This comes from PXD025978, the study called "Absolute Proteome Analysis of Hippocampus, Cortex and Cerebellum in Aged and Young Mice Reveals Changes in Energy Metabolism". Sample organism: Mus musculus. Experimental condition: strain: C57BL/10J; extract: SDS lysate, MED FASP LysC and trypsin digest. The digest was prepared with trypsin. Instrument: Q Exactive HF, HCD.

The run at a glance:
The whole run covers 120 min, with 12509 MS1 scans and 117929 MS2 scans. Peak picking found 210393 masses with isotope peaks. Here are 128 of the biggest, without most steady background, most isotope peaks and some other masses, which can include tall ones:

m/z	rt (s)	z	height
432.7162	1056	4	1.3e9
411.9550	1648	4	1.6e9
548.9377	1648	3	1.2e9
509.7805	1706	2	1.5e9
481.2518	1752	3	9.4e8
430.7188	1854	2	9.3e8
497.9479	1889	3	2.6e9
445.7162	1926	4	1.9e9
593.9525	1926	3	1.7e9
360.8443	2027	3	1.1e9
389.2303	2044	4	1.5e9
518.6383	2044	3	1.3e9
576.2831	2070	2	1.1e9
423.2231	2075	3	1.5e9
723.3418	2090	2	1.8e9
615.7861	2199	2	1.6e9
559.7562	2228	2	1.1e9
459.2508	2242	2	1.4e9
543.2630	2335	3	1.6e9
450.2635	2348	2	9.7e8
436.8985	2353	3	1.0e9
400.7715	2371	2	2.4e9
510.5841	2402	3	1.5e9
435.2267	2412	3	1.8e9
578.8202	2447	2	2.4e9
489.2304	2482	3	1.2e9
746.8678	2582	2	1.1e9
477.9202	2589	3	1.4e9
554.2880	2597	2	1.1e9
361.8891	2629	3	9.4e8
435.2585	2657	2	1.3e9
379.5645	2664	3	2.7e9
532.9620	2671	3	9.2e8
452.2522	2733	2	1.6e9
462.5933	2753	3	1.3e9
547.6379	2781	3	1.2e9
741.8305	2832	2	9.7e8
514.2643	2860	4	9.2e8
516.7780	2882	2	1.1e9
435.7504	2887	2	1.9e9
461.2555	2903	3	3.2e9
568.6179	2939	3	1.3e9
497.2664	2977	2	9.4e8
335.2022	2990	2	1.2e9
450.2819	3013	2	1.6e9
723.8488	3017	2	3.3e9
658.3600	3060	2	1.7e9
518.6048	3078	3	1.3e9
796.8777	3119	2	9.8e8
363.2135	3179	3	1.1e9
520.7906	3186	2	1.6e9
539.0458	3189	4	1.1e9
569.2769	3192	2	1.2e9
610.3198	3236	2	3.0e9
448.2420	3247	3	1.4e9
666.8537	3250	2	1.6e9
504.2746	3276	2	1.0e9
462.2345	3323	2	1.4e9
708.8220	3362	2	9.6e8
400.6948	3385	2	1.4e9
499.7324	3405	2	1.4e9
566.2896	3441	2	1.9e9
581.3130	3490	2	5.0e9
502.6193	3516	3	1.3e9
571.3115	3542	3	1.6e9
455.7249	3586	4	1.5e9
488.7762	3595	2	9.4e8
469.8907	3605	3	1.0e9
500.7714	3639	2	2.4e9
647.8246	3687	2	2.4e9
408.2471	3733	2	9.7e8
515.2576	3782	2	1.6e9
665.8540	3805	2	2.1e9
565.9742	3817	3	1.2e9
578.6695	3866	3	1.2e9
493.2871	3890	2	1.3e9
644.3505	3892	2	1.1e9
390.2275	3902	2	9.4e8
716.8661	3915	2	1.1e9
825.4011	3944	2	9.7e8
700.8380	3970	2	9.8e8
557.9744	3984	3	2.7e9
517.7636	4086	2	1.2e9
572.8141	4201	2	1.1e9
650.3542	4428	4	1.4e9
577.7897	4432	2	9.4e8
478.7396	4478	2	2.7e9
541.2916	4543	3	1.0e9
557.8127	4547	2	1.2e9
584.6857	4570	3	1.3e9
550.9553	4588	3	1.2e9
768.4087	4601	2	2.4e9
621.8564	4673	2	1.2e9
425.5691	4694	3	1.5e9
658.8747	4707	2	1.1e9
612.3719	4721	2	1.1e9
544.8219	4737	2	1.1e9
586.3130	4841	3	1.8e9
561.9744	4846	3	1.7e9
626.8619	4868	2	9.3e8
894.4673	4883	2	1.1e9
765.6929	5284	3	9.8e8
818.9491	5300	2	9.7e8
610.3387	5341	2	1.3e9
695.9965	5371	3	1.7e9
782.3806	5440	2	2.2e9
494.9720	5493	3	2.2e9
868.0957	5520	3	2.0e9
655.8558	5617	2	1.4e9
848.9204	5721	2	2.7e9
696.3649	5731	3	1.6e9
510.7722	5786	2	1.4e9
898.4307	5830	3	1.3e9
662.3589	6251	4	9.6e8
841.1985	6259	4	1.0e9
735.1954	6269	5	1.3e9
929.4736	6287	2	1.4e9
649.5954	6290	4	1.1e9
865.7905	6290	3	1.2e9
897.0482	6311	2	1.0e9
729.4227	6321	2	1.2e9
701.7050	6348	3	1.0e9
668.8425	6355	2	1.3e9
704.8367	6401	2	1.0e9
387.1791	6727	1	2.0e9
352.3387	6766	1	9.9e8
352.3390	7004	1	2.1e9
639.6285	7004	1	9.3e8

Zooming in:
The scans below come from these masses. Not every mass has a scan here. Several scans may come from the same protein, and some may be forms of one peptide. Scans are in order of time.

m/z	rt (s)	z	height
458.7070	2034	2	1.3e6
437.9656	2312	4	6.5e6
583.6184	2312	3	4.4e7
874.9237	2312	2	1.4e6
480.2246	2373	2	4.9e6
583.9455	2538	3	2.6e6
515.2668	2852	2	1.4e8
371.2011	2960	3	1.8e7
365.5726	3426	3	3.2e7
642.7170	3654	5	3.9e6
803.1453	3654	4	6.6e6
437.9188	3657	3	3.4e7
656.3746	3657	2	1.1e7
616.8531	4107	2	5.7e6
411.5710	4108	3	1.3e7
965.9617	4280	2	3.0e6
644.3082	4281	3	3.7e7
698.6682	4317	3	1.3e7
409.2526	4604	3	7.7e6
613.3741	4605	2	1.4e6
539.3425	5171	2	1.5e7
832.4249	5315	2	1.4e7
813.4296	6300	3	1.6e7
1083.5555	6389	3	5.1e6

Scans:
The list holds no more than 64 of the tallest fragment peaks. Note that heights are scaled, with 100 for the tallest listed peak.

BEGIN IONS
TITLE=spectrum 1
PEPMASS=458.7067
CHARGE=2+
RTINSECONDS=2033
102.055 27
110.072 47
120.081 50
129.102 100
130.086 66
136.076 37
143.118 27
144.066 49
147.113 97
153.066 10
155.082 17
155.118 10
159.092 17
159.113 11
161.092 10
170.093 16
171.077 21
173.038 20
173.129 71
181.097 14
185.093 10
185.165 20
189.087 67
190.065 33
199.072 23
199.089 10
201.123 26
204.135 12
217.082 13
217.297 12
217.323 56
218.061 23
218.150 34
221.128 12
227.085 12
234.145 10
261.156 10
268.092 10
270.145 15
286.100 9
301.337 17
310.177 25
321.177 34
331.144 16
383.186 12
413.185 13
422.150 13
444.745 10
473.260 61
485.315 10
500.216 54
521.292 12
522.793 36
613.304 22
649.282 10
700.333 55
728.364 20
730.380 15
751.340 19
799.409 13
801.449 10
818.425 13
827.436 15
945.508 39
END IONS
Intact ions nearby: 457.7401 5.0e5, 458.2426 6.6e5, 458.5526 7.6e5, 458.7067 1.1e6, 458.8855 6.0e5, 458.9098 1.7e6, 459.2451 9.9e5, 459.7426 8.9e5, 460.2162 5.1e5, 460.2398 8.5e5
Interpreted peaks:
mz,ion
147.113,y1+
310.177,y2+
413.185,y3+
500.216,y4+
613.304,y5+
700.333,y6+
217.082,b2+
129.102,y1-H2O+
130.086,y1-NH3+
199.072,b2-H2O+
286.100,b3-H2O+
189.087,a2+
136.076,Imm-Y
Suggested sequence: DTSISCYK (prob. 99%)

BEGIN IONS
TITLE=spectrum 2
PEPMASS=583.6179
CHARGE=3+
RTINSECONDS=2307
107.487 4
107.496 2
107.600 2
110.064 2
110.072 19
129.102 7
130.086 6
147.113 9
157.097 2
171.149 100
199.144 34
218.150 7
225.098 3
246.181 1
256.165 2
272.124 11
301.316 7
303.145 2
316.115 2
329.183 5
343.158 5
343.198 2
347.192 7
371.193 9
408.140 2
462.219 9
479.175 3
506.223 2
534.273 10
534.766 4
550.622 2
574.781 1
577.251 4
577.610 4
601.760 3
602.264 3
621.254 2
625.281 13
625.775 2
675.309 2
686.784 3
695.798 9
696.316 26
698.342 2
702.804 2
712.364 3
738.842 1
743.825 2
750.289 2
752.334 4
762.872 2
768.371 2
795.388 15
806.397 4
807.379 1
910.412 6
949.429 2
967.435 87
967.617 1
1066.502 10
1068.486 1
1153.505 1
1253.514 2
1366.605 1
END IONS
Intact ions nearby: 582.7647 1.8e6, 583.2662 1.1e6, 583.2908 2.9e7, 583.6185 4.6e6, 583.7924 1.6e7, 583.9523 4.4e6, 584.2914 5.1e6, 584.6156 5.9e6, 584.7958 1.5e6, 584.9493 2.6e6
Interpreted peaks:
mz,ion
147.113,y1+
246.181,y2+
698.342,y12++
762.872,y13++
806.397,y14++
225.098,b2+
602.264,b5+
601.760,b10++
695.798,b12++
752.334,b13++
129.102,y1-H2O+
130.086,y1-NH3+
686.784,b12-H2O++
743.825,b13-NH3++
577.610,p-H2O+++
110.072,Imm-H
Suggested sequence: HSETFTRDNNMGLVK (prob. 90%)
Likely also present: VVGDVAYDEAK/2 at m/z 583.29, with b2+ 199.144, y2+ 218.150, b3+ 256.165, y3+ 347.192, b4+ 371.193, y4+ 462.219, y5+ 625.281, y6+ 696.316, y7+ 795.388, y8+ 910.412, y9+ 967.435, y10+ 1066.502

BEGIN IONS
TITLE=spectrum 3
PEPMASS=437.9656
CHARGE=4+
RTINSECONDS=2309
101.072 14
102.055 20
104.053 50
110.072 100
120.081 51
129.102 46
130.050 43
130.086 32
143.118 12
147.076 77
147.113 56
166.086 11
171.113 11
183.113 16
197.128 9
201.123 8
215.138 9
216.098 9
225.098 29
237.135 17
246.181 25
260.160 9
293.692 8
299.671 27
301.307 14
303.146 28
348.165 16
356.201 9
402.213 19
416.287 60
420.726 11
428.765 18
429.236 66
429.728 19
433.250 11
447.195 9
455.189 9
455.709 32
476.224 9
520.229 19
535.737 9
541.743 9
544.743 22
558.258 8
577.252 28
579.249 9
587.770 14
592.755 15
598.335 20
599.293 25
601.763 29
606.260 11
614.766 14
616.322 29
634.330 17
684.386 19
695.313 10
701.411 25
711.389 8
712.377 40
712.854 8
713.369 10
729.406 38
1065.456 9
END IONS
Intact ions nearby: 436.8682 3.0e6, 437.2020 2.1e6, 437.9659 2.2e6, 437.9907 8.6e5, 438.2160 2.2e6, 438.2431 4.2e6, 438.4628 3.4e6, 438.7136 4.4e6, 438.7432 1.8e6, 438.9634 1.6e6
Same neutral mass as scan 2, in a different charge state and at about the same time. Shared peaks include that scan's b2+, b10++, y1+ and y2+.
Interpreted peaks:
mz,ion
147.113,y1+
246.181,y2+
416.287,y4+
225.098,b2+
455.189,b4+
544.743,b9++
601.763,b10++
129.102,y1-H2O+
130.086,y1-NH3+
535.737,b9-H2O++
592.755,b10-H2O++
102.055,Imm-E
104.053,Imm-M
110.072,Imm-H
120.081,Imm-F
Suggested sequence: HSETFTRDNNMGLVK (prob. 99%)

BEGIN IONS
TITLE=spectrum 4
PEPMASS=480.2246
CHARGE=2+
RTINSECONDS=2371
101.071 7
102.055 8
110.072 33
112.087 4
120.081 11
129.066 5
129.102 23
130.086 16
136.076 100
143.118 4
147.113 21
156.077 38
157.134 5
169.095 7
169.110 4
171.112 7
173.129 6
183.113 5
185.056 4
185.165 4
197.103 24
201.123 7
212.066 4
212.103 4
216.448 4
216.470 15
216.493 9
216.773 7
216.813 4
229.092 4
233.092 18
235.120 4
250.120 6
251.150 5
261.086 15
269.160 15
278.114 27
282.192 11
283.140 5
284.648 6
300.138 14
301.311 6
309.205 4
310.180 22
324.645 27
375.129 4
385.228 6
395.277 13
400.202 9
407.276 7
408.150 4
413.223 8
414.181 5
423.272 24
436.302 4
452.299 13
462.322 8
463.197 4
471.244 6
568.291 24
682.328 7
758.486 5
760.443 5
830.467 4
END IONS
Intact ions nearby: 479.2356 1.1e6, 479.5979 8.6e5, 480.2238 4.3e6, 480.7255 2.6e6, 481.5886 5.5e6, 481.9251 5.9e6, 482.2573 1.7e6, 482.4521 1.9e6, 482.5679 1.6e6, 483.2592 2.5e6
Interpreted peaks:
mz,ion
156.077,y1+
269.160,y2+
400.202,y3+
471.244,y4+
568.291,y5+
284.648,y5++
682.328,y6+
278.114,b2+
251.150,y2-H2O+
261.086,b2-NH3+
375.129,b3-NH3+
250.120,a2+
283.140,int(NPA)
300.138,int(PAM)
413.223,int(PAML)
414.181,int(NPAM)
110.072,Imm-H
136.076,Imm-Y
Suggested sequence: YNNPAMLH (prob. 99%)

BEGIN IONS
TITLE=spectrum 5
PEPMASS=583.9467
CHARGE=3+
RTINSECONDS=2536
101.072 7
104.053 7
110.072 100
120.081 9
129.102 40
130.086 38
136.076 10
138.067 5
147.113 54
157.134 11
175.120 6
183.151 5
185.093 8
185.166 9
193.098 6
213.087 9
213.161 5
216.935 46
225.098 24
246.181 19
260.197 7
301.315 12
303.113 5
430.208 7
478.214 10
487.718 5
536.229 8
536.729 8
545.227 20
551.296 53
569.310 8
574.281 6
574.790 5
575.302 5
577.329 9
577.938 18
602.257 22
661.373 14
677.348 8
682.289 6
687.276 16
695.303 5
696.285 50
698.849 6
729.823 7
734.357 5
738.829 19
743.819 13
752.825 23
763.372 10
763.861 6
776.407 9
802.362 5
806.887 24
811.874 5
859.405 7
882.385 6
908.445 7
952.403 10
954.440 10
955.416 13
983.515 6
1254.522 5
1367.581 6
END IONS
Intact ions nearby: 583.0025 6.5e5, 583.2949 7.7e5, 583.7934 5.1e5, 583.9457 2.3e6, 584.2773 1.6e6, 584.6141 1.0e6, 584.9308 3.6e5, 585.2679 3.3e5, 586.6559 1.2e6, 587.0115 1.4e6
Against scan 3, this peptide measures about 0.98 Da heavier. Shared peaks include that scan's b2+, y1+ and y2+.
Interpreted peaks:
mz,ion
147.113,y1+
246.181,y2+
661.373,y6+
574.790,y10++
698.849,y12++
763.372,y13++
806.887,y14++
225.098,b2+
602.257,b5+
859.405,b7+
430.208,b7++
487.718,b8++
696.285,b12++
752.825,b13++
802.362,b14++
129.102,y1-H2O+
130.086,y1-NH3+
536.229,b9-H2O++
687.276,b12-H2O++
743.819,b13-H2O++
577.938,p-H2O+++
185.166,int(LV-CO)
213.161,int(LV)
303.113,int(NMG)
104.053,Imm-M
110.072,Imm-H
120.081,Imm-F
536.729,b9-H2O++ isotope
Suggested sequence: HSETFTRDN[Deamidated]NMGLVK (prob. 98%)

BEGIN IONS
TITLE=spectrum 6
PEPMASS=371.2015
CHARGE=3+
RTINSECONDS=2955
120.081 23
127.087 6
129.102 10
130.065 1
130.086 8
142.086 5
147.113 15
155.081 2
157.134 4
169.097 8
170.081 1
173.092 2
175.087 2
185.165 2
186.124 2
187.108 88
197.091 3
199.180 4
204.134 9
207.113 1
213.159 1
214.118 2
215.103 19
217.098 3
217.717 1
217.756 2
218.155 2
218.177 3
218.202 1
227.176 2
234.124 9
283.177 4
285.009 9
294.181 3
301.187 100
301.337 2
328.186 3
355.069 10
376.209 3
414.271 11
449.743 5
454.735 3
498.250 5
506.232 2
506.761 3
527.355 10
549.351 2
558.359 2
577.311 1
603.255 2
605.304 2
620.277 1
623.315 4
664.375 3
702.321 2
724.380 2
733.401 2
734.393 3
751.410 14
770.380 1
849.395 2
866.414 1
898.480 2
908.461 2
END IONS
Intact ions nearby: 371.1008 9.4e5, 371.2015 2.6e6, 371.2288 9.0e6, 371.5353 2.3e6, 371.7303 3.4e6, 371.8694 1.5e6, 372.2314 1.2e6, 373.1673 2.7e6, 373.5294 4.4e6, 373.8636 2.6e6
Interpreted peaks:
mz,ion
147.113,y1+
294.181,y2+
549.351,y4+
664.375,y5+
751.410,y6+
376.209,y6++
898.480,y7+
449.743,y7++
506.761,y8++
214.118,b2+
129.102,y1-H2O+
130.086,y1-NH3+
733.401,y6-H2O+
498.250,y8-NH3++
197.091,b2-NH3+
702.321,b6-NH3+
186.124,a2+
506.232,int(FSDR)
120.081,Imm-F
Suggested sequence: VNFSDRVFK (prob. 99%)

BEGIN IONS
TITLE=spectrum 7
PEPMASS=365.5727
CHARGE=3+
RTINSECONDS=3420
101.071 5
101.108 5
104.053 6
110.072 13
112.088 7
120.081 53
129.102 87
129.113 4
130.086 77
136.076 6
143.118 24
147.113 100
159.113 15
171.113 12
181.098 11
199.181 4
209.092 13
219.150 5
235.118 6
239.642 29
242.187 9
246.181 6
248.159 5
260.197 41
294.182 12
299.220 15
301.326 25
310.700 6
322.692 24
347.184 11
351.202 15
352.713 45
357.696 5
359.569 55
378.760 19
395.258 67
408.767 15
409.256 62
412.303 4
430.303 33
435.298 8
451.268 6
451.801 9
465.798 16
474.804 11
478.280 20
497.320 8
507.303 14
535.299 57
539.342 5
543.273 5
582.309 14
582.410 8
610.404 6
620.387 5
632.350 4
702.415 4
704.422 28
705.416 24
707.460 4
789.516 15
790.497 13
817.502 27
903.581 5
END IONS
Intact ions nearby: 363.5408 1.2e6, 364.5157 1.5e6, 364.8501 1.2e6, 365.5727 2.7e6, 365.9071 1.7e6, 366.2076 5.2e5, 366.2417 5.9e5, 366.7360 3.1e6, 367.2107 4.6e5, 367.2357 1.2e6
Interpreted peaks:
mz,ion
147.113,y1+
260.197,y2+
430.303,y4+
378.760,y7++
435.298,y8++
248.159,b4++
474.804,b9++
129.102,y1-H2O+
130.086,y1-NH3+
242.187,y2-H2O+
209.092,b2-NH3+
478.280,b4-NH3+
239.642,b4-NH3++
535.299,b5-NH3+
704.422,b7-H2O+
352.713,b7-H2O++
817.502,b8-H2O+
409.256,b8-H2O++
465.798,b9-H2O++
101.071,a1+
359.569,p-H2O+++
143.118,int(GI-CO)
171.113,int(GI)
101.108,Imm-K
112.088,Imm-R-NH3
129.113,Imm-R
Suggested sequence: QPLRGIGILK (prob. 99%)

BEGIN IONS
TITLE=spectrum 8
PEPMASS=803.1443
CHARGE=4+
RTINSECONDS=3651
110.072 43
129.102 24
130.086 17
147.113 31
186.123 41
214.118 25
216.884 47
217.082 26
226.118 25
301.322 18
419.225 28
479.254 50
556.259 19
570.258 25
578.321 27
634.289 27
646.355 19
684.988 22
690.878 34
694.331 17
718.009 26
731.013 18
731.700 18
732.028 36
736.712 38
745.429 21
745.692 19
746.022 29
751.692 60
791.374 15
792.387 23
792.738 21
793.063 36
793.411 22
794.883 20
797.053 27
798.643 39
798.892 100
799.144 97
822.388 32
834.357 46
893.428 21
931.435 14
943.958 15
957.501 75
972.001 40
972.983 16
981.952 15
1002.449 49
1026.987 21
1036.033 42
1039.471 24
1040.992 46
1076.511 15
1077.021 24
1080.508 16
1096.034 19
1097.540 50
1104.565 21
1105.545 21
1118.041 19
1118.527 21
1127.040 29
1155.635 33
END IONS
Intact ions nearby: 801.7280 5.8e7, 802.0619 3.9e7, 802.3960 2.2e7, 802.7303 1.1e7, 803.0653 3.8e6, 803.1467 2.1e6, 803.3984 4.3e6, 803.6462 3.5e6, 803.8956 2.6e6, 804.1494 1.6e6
Interpreted peaks:
mz,ion
147.113,y1+
419.225,y4+
646.355,y6+
745.429,y7+
957.501,y9+
479.254,y9++
972.001,y18++
1036.033,y19++
1104.565,y20++
736.712,y20+++
792.738,y22+++
834.357,b8+
1002.449,b10+
570.258,b11++
634.289,b12++
1026.987,b19++
684.988,b19+++
1076.511,b20++
718.009,b20+++
1127.040,b21++
751.692,b21+++
822.388,b23+++
893.428,b25+++
129.102,y1-H2O+
130.086,y1-NH3+
1118.041,b21-H2O++
1118.527,b21-NH3++
798.643,p-H2O++++
798.892,p-NH3++++
186.123,int(VN-CO)
214.118,int(VN)
217.082,int(ES)
110.072,Imm-H
799.144,p-NH3++++ isotope
1077.021,b20++ isotope
Suggested sequence: SREESSGTPAHQLNLRGCEVTPDVNISGQK (prob. 90%)

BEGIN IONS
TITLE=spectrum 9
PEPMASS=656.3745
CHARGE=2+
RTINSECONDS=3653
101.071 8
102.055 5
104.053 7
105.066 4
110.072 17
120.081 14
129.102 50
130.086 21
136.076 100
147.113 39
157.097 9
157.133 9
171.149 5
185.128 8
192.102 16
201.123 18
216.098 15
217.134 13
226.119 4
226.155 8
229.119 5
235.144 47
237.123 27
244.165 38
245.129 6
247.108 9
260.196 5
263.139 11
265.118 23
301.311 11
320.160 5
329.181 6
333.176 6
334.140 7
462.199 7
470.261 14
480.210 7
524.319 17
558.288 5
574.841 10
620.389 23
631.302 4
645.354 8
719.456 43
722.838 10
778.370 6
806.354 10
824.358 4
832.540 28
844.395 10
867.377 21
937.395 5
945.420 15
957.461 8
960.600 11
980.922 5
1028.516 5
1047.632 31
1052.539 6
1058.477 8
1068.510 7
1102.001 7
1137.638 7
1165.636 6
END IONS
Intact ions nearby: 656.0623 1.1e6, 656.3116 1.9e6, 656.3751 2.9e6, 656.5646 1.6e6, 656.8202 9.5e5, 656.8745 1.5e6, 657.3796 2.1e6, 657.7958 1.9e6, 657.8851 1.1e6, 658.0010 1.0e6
Interpreted peaks:
mz,ion
147.113,y1+
260.196,y2+
620.389,y5+
719.456,y6+
832.540,y7+
960.600,y8+
1047.632,y9+
524.319,y9++
574.841,y10++
265.118,b2+
480.210,b4+
1165.636,b10+
129.102,y1-H2O+
130.086,y1-NH3+
247.108,b2-H2O+
334.140,b3-H2O+
462.199,b4-H2O+
237.123,a2+
1137.638,a10+
157.097,int(VG)
216.098,int(SQ)
329.181,int(SQI)
101.071,Imm-Q
120.081,Imm-F
136.076,Imm-Y
Suggested sequence: YTSQIVGRFIK (prob. 99%)

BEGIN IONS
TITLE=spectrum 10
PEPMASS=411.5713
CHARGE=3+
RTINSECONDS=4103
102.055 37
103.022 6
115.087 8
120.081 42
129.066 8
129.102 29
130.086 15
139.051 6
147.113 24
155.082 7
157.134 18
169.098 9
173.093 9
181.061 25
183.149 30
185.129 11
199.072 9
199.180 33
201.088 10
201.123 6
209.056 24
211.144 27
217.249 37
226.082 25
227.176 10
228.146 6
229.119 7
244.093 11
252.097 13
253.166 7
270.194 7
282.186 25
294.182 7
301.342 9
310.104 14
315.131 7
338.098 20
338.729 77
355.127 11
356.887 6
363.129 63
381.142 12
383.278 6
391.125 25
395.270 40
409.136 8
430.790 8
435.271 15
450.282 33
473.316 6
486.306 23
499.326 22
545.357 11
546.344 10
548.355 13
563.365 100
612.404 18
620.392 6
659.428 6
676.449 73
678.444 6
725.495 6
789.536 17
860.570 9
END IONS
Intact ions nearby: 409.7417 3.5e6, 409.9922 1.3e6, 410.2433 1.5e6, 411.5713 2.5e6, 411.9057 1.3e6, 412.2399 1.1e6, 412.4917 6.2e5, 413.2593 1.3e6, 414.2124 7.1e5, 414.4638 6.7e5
Interpreted peaks:
mz,ion
147.113,y1+
294.182,y2+
450.282,y3+
563.365,y4+
282.186,y4++
676.449,y5+
338.729,y5++
789.536,y6+
395.270,y6++
860.570,y7+
430.790,y7++
244.093,b2+
129.102,y1-H2O+
130.086,y1-NH3+
545.357,y4-H2O+
546.344,y4-NH3+
659.428,y5-NH3+
486.306,y8-H2O++
226.082,b2-H2O+
355.127,b3-H2O+
102.055,a1+
157.134,int(AL-CO)
173.093,int(EA-CO)
185.129,int(AL)
199.180,int(LL-CO)
201.088,int(EA)
227.176,int(LL)
270.194,int(LR)
315.131,int(NEA)
383.278,int(LLR)
120.081,Imm-F
Suggested sequence: ENEALLLRFK (prob. 99%)

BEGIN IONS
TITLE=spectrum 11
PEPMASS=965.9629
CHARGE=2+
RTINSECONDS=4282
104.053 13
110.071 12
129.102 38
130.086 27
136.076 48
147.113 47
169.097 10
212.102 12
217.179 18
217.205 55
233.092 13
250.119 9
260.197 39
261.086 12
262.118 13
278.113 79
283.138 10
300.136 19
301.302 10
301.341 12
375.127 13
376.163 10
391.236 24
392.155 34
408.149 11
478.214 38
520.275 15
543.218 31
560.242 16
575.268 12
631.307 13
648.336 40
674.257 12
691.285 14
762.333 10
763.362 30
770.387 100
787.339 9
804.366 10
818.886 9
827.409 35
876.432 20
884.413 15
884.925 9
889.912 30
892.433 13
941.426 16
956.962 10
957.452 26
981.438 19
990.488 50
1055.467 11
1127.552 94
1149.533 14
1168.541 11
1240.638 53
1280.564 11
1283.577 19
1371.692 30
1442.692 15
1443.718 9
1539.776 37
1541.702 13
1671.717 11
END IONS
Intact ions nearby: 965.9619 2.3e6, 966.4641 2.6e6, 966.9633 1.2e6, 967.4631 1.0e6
Compared with scan 4, this peptide measures about 971.48 Da heavier. The peaks in common include scan 4's b2+. Shifted by that mass: that scan's y1+ to 1127.552 (y9+ here), y2+ to 1240.638 (y10+ here), y3+ to 1371.692 (y11+ here), y4+ to 1442.692 (y12+ here), y5+ to 1539.776 (y13+ here).
Interpreted peaks:
mz,ion
147.113,y1+
260.197,y2+
391.236,y3+
520.275,y4+
648.336,y5+
763.362,y6+
876.432,y7+
990.488,y8+
1127.552,y9+
1240.638,y10+
1371.692,y11+
1442.692,y12+
1539.776,y13+
770.387,y13++
827.409,y14++
884.413,y15++
278.113,b2+
392.155,b3+
560.242,b5+
691.285,b6+
804.366,b7+
941.426,b8+
1055.467,b9+
1168.541,b10+
1283.577,b11+
1671.717,b14+
129.102,y1-H2O+
130.086,y1-NH3+
631.307,y5-NH3+
818.886,y14-NH3++
261.086,b2-NH3+
375.127,b3-NH3+
543.218,b5-NH3+
674.257,b6-NH3+
787.339,b7-NH3+
762.333,b13-NH3++
250.119,a2+
956.962,p-H2O++
957.452,p-NH3++
169.097,int(PA)
212.102,int(NP)
283.138,int(NPA)
300.136,int(PAM)
104.053,Imm-M
110.071,Imm-H
136.076,Imm-Y
Suggested sequence: YNNPAMLHNIDQEMLK (prob. 99%)

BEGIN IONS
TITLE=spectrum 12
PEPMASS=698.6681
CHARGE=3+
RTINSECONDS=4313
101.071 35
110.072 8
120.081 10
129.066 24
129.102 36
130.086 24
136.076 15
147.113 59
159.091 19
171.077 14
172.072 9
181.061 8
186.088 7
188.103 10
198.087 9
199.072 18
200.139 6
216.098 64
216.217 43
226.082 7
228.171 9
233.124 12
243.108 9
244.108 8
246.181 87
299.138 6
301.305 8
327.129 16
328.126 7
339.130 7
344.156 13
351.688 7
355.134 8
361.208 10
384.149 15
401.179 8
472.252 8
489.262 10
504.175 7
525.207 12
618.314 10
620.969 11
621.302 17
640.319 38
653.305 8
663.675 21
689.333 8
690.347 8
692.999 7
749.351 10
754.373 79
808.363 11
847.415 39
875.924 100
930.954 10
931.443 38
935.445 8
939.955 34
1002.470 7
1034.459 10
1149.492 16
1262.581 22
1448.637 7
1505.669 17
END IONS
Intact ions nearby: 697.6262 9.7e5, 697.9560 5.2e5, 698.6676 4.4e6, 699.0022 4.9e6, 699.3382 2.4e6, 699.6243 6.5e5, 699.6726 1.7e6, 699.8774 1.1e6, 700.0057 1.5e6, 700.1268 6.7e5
Interpreted peaks:
mz,ion
147.113,y1+
246.181,y2+
361.208,y3+
489.262,y4+
618.314,y5+
749.351,y6+
640.319,y11++
754.373,y13++
847.415,y14++
875.924,y15++
939.955,y16++
216.098,b2+
344.156,b3+
401.179,b4+
129.102,y1-H2O+
130.086,y1-NH3+
228.171,y2-H2O+
930.954,y16-H2O++
198.087,b2-H2O+
199.072,b2-NH3+
327.129,b3-NH3+
384.149,b4-NH3+
188.103,a2+
692.999,p-NH3+++
186.088,int(QG)
243.108,int(NQ)
244.108,int(GW)
504.175,int(MEQD)
101.071,Imm-Q
159.091,Imm-W
Suggested sequence: TNQGWLDSSRSLMEQDVK (prob. 99%)

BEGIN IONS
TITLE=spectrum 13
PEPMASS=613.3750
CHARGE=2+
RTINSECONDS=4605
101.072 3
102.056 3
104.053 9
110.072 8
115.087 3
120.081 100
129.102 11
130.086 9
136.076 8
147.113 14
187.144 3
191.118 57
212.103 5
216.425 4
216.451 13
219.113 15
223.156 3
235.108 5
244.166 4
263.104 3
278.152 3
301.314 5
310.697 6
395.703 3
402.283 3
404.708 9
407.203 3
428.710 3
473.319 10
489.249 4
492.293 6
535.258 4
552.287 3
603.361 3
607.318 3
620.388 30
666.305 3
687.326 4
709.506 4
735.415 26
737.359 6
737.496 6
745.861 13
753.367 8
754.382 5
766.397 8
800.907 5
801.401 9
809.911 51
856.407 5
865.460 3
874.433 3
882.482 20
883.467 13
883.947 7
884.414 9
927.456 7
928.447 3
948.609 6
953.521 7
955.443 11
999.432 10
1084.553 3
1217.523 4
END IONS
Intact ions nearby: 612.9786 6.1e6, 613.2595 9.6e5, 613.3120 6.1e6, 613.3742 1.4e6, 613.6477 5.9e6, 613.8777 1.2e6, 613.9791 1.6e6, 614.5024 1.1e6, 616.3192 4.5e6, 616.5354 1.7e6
Interpreted peaks:
mz,ion
147.113,y1+
278.152,y2+
489.249,y4+
737.496,b6+
948.609,b8+
129.102,y1-H2O+
130.086,y1-NH3+
709.506,a6+
101.072,Imm-Q
104.053,Imm-M
Suggested sequence: LLRLQLPNMK (prob. 90%)
Likely also present: AFSYRQMAFDFARVK/3 at m/z 612.98, with b2+ 219.113, y3+ 402.283, y4+ 473.319, y5+ 620.388, y6+ 735.415, b6+ 753.367, y7+ 882.482, b7+ 884.414, y8+ 953.521, b8+ 955.443, y9+ 1084.553

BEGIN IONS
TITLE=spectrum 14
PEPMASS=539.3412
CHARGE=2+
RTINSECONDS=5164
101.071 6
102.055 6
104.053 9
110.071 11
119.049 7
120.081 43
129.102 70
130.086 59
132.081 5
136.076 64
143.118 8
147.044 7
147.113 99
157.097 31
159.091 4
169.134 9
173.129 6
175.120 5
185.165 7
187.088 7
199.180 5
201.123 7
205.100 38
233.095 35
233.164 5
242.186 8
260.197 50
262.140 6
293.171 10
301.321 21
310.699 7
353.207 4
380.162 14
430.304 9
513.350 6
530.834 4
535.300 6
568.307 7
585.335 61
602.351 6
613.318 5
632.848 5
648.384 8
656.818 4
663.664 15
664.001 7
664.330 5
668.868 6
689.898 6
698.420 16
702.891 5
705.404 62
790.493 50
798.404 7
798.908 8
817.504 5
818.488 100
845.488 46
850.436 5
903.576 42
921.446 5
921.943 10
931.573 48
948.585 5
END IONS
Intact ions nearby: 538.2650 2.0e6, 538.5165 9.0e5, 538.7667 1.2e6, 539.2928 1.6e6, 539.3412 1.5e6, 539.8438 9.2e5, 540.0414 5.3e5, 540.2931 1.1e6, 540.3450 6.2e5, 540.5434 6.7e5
Relative to scan 7, this peptide measures about 17.03 Da lighter. Recurring here: that scan's y1+, y2+ and y4+.
Interpreted peaks:
mz,ion
147.113,y1+
260.197,y2+
430.304,y4+
535.300,b5+
648.384,b6+
705.404,b7+
353.207,b7++
818.488,b8+
931.573,b9+
129.102,y1-H2O+
130.086,y1-NH3+
242.186,y2-H2O+
790.493,a8+
903.576,a9+
530.834,p-NH3++
101.071,Imm-Q
Suggested sequence: [Gln->pyro-Glu]-QPLRGIGILK (prob. 98%)

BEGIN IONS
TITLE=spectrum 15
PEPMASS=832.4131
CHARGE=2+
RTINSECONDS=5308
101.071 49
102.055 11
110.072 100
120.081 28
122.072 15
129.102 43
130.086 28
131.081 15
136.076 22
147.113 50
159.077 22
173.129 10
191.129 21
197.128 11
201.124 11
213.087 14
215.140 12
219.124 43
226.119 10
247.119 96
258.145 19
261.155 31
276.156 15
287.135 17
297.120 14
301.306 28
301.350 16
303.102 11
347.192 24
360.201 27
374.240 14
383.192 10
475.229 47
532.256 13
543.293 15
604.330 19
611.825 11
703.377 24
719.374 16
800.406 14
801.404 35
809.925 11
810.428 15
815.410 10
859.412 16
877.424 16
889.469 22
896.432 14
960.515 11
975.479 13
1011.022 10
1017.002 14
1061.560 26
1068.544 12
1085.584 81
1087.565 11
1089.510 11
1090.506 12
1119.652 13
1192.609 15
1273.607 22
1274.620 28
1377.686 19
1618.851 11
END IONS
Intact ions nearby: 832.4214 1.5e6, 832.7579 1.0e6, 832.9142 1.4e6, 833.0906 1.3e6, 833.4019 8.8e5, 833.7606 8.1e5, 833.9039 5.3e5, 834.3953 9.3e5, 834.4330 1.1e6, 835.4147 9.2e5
Interpreted peaks:
mz,ion
147.113,y1+
261.155,y2+
374.240,y3+
719.374,y6+
960.515,y8+
1061.560,y9+
1192.609,y10+
1377.686,y12+
159.077,b2+
287.135,b3+
129.102,y1-H2O+
130.086,y1-NH3+
131.081,a2+
101.071,Imm-Q
102.055,Imm-E
Suggested sequence: SAQGQMTQLCELINK (prob. 99%)

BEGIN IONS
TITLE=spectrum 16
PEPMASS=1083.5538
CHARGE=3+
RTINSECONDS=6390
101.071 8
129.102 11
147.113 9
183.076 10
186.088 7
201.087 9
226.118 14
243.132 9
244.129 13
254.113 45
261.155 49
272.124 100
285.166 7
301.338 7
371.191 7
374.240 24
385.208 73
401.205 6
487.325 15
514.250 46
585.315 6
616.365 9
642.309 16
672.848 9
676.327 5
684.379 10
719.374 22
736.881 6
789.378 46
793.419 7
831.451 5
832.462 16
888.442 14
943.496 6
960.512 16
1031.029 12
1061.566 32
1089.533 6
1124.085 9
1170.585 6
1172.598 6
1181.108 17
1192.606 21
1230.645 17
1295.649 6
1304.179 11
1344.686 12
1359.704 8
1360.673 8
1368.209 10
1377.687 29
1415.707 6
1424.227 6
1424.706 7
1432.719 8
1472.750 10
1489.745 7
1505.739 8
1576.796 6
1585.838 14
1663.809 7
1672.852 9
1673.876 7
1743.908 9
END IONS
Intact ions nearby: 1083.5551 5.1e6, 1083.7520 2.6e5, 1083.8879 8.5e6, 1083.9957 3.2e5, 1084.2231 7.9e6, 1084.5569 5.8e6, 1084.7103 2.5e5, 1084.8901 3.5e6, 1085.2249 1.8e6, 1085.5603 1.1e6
Relative to scan 15, this peptide measures about 1584.83 Da heavier. Recurring here: scan 15's y1+, y2+, y3+, y6+, y8+, y9+, y10+ and y12+. Moved by the same mass: scan 15's b2+ to 1743.908 (b16+ here).
Interpreted peaks:
mz,ion
147.113,y1+
261.155,y2+
374.240,y3+
487.325,y4+
616.365,y5+
719.374,y6+
832.462,y7+
960.512,y8+
1061.566,y9+
1192.606,y10+
1377.687,y12+
1505.739,y13+
1576.796,y14+
1663.809,y15+
1031.029,y18++
1124.085,y20++
1181.108,y21++
1230.645,y22++
1304.179,y23++
1368.209,y24++
1432.719,y25++
201.087,b2+
272.124,b3+
385.208,b4+
514.250,b5+
642.309,b6+
789.378,b7+
888.442,b8+
1089.533,b10+
1344.686,b12+
672.848,b12++
1472.750,b13+
736.881,b13++
1585.838,b14+
793.419,b14++
1672.852,b15+
1743.908,b16+
129.102,y1-H2O+
943.496,y8-NH3+
1360.673,y12-NH3+
1172.598,y21-NH3++
1295.649,y23-NH3++
1359.704,y24-NH3++
1424.227,y25-NH3++
183.076,b2-H2O+
254.113,b3-H2O+
1170.585,b11-H2O+
244.129,a3+
186.088,int(QG)
243.132,int(LE)
285.166,int(RQ)
371.191,int(LEQ)
401.205,int(SALE)
101.071,Imm-Q
Suggested sequence: [Acetyl]-ASALEQFVNSVRQLSAQGQMTQLCELINK (prob. 99%)

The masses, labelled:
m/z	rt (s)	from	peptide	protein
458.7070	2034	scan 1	DTSISCYK	Fermt2
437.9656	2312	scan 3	HSETFTRDNNMGLVK	Cops3
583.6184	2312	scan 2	HSETFTRDNNMGLVK	Cops3
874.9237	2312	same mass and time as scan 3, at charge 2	HSETFTRDNNMGLVK	Cops3
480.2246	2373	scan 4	YNNPAMLH	Cops3
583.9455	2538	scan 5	HSETFTRDN[Deamidated]NMGLVK	Cops3
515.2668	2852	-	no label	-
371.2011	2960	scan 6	VNFSDRVFK	Fermt2
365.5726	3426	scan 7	QPLRGIGILK	Cops3
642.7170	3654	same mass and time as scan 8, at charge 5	SREESSGTPAHQLNLRGCEVTPDVNISGQK	Fermt2
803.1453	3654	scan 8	SREESSGTPAHQLNLRGCEVTPDVNISGQK	Fermt2
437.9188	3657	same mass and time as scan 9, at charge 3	YTSQIVGRFIK	Cops3
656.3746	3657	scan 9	YTSQIVGRFIK	Cops3
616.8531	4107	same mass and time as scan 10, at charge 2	ENEALLLRFK	Fermt2
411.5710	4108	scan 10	ENEALLLRFK	Fermt2
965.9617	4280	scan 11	YNNPAMLHNIDQEMLK	Cops3
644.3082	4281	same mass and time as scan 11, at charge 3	YNNPAMLHNIDQEMLK	Cops3
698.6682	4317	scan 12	TNQGWLDSSRSLMEQDVK	Fermt2
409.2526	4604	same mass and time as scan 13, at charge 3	LLRLQLPNMK	Fermt2
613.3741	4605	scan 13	LLRLQLPNMK	Fermt2
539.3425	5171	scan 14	[Gln->pyro-Glu]-QPLRGIGILK	Cops3
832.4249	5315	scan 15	SAQGQMTQLCELINK	Cops3
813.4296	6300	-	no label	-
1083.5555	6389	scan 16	[Acetyl]-ASALEQFVNSVRQLSAQGQMTQLCELINK	Cops3

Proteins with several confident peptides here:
- Scans 1, 6, 8, 10, 12 and 13: 6 peptides of Fermitin family homolog 2 (Fermt2, Q8CIB5). These scans cover residues 98-107, 113-121, 248-275 and 401-438 of its 680 residues.
- Scans 2, 3, 4, 5, 7, 9, 11, 14, 15 and 16: 7 peptides of COP9 signalosome complex subunit 3 (Cops3, O88543). These scans cover residues 2-30, 116-125, 244-254, 282-296 and 367-382 of its 423 residues.